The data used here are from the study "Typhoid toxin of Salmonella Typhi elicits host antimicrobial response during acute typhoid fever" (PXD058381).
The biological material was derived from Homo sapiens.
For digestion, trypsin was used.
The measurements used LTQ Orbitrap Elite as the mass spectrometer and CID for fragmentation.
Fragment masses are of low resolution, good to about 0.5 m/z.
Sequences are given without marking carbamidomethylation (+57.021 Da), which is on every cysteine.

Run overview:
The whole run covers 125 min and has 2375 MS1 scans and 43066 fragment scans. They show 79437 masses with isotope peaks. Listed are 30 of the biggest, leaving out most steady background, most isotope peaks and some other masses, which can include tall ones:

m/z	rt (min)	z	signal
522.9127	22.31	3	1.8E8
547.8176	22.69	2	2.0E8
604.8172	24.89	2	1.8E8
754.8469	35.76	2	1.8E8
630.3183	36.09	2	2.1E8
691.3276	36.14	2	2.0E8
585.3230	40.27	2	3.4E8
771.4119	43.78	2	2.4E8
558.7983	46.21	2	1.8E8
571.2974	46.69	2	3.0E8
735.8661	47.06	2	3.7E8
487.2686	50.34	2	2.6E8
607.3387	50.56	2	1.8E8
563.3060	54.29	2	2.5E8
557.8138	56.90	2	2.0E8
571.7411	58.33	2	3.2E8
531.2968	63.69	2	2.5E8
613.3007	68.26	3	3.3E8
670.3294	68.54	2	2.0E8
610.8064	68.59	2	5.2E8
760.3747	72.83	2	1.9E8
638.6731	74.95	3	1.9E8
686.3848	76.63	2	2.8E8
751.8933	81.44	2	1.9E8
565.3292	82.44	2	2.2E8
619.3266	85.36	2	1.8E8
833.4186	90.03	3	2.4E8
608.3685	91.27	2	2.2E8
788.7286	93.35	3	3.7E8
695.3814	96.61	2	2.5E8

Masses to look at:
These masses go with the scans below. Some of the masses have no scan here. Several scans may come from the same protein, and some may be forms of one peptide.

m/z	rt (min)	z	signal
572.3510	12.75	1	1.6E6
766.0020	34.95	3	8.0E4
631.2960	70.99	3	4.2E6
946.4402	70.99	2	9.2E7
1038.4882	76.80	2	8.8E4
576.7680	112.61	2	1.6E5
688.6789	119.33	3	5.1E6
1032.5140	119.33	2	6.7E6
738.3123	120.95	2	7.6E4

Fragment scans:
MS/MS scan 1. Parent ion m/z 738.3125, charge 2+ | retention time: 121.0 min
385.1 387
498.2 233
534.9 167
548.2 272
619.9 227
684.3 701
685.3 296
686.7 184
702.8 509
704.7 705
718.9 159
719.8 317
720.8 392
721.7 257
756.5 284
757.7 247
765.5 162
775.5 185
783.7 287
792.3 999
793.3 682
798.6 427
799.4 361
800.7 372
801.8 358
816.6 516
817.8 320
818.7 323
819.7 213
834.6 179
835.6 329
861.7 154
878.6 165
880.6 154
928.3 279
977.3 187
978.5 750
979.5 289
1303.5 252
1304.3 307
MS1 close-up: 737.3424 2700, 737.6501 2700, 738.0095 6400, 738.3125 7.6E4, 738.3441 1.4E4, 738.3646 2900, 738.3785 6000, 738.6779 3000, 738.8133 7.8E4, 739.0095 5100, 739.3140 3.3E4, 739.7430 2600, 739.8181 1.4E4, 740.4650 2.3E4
ID: [Gln->pyro-Glu]-QLCLWDEDPYPG [0.99]
Matched peaks: 385.1 is b(3)+; 498.2 is b(4)+; 548.2 is y(5)+; 684.3 is b(5)+; 685.3 is b(5)+ iso1; 792.3 is y(7)+; 928.3 is b(7)+; 978.5 is y(8)+; 979.5 is y(8)+ iso1; 1303.5 is b(10)+

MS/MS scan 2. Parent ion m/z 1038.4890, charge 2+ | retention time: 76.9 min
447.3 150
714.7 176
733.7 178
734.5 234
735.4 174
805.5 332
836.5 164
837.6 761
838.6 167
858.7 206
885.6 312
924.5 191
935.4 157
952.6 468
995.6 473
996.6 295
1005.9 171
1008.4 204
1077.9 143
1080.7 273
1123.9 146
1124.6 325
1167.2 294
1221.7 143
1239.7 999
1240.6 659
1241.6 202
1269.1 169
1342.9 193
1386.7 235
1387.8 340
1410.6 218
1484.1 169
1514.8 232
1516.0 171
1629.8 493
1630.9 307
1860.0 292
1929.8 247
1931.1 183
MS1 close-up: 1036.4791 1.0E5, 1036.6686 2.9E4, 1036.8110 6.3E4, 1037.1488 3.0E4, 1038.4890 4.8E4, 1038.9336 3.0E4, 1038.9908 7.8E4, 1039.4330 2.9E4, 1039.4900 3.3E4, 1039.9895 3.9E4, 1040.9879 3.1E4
ID: [Formyl]-RLYGSEAFATDFQDSAAAK [0.70]; else RLYGS[Formyl]EAFATDFQDSAAAK [0.15]
The peaks do not settle the modification site.
Matched peaks (best match): 447.3 is y(5)+; 734.5 is b(6)+; 805.5 is b(7)+; 837.6 is y(8)+; 838.6 is y(8)+ iso1; 885.6 is b(16)-H2O++; 924.5 is a(8)+; 935.4 is b(8)-NH3+ or y(9)-NH3+; 952.6 is y(9)+ or b(8)+; 995.6 is a(9)+; 1124.6 is y(11)+; 1221.7 is b(11)-H2O+; 1239.7 is b(11)+; 1240.6 is b(11)+ iso1; 1342.9 is y(13)+; 1386.7 is b(12)+; 1514.8 is b(13)+; 1516.0 is b(13)+ iso1; 1629.8 is b(14)+; 1630.9 is b(14)+ iso1; 1929.8 is b(18)+

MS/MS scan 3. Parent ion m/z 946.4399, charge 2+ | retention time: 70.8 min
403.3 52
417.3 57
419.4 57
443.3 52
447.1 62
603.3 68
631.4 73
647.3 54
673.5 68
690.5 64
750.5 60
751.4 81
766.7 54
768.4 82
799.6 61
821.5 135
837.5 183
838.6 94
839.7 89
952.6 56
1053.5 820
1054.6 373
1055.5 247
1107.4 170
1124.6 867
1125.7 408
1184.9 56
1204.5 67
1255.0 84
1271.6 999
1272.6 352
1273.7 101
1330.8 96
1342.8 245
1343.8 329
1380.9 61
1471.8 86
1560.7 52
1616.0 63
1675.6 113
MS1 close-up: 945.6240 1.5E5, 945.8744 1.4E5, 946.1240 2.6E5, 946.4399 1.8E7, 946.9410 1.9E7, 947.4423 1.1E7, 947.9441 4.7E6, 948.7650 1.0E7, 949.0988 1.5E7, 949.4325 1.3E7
ID: LYGSEAFATDFQDSAAAK [0.99]
Matched peaks: 403.3 is b(4)-H2O+; 603.3 is b(6)-H2O+; 673.5 is y(7)-NH3+; 690.5 is y(7)+; 750.5 is b(7)-H2O+; 751.4 is b(7)-NH3+; 768.4 is b(7)+; 799.6 is y(16)-H2O++; 821.5 is b(8)-H2O+; 837.5 is y(8)+; 838.6 is y(8)+ iso1; 952.6 is y(9)+; 1053.5 is y(10)+; 1054.6 is y(10)+ iso1; 1124.6 is y(11)+; 1125.7 is y(11)+ iso1; 1271.6 is y(12)+; 1272.6 is y(12)+ iso1; 1330.8 is b(12)+; 1342.8 is y(13)+; 1471.8 is y(14)+

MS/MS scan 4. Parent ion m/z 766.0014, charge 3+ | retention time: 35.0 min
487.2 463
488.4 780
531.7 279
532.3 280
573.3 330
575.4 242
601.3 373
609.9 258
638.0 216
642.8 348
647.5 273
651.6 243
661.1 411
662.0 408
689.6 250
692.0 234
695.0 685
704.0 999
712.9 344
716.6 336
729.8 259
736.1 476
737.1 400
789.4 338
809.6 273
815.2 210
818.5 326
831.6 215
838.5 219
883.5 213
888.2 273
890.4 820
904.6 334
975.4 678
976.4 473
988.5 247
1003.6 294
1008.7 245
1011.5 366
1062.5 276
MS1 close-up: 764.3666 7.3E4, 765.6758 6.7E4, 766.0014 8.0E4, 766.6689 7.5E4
ID: CHPNSPLDEENLTQENQDR [0.90]
Matched peaks: 532.3 is y(4)+; 647.5 is b(11)++; 704.0 is b(12)++; 712.9 is y(18)+++; 789.4 is y(6)+; 809.6 is b(14)-H2O++; 818.5 is b(14)++; 890.4 is y(7)+; 1003.6 is y(8)+

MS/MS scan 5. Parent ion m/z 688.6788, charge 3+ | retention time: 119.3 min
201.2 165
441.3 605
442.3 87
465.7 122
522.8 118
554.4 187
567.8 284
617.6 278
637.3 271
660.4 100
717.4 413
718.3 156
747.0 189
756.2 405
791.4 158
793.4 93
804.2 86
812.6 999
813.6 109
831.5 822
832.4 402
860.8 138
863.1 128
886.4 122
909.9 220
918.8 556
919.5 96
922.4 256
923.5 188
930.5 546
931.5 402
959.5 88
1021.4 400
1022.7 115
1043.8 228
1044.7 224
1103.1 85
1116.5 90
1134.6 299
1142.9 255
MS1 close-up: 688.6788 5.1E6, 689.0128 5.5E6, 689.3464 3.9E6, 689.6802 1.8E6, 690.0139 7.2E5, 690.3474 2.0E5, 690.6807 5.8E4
ID: DLDSQTMMVLVNYIFFK [0.99]
Matched peaks: 201.2 is a(2)+; 441.3 is y(3)+; 442.3 is y(3)+ iso1; 465.7 is y(7)++; 554.4 is y(4)+; 567.8 is b(10)++; 617.6 is b(11)++; 637.3 is y(10)++; 660.4 is b(6)+; 717.4 is y(5)+; 718.3 is y(5)+ iso1; 747.0 is b(13)-H2O++; 756.2 is b(13)++; 791.4 is b(7)+; 812.6 is b(14)++; 831.5 is y(6)+; 832.4 is y(6)+ iso1; 886.4 is b(15)++; 918.8 is y(15)++; 922.4 is b(8)+; 923.5 is b(8)+ iso1; 930.5 is y(7)+; 931.5 is y(7)+ iso1; 959.5 is b(16)++; 1021.4 is b(9)+; 1043.8 is y(8)+; 1134.6 is b(10)+

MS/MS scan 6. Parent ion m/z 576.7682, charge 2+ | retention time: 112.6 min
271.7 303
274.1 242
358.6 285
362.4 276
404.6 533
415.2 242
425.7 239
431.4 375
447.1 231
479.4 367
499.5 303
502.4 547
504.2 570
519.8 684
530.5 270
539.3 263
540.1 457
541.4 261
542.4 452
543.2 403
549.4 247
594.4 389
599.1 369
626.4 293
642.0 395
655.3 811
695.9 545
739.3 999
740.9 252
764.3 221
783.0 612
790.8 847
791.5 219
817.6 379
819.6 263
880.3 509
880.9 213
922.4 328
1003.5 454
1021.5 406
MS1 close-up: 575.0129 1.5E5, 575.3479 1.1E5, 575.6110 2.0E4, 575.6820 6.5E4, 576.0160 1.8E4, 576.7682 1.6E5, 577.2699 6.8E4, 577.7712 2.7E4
ID: DLDSQTMMVL [0.99]
Matched peaks: 362.4 is y(3)+; 431.4 is b(4)+; 594.4 is y(5)+; 791.5 is b(7)+ or y(7)-H2O+; 922.4 is b(8)+; 1003.5 is b(9)-H2O+; 1021.5 is b(9)+

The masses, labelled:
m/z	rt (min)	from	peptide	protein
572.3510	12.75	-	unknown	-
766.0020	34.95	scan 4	CHPNSPLDEENLTQENQDR	SERPINA3
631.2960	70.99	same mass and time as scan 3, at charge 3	LYGSEAFATDFQDSAAAK	SERPINA3
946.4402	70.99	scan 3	LYGSEAFATDFQDSAAAK	SERPINA3
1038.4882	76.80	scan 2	[Formyl]-RLYGSEAFATDFQDSAAAK (site uncertain)	SERPINA3
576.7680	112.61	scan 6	DLDSQTMMVL	SERPINA3
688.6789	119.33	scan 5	DLDSQTMMVLVNYIFFK	SERPINA3
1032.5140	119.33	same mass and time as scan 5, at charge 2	DLDSQTMMVLVNYIFFK	SERPINA3
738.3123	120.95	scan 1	[Gln->pyro-Glu]-QLCLWDEDPYPG	OAF

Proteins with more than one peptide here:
- Scans 2, 3, 4, 5 and 6: 5 peptides of Alpha-1-antichymotrypsin (SERPINA3, P01011). These scans cover residues 23-41, 159-177 and 198-214 of its 423 residues.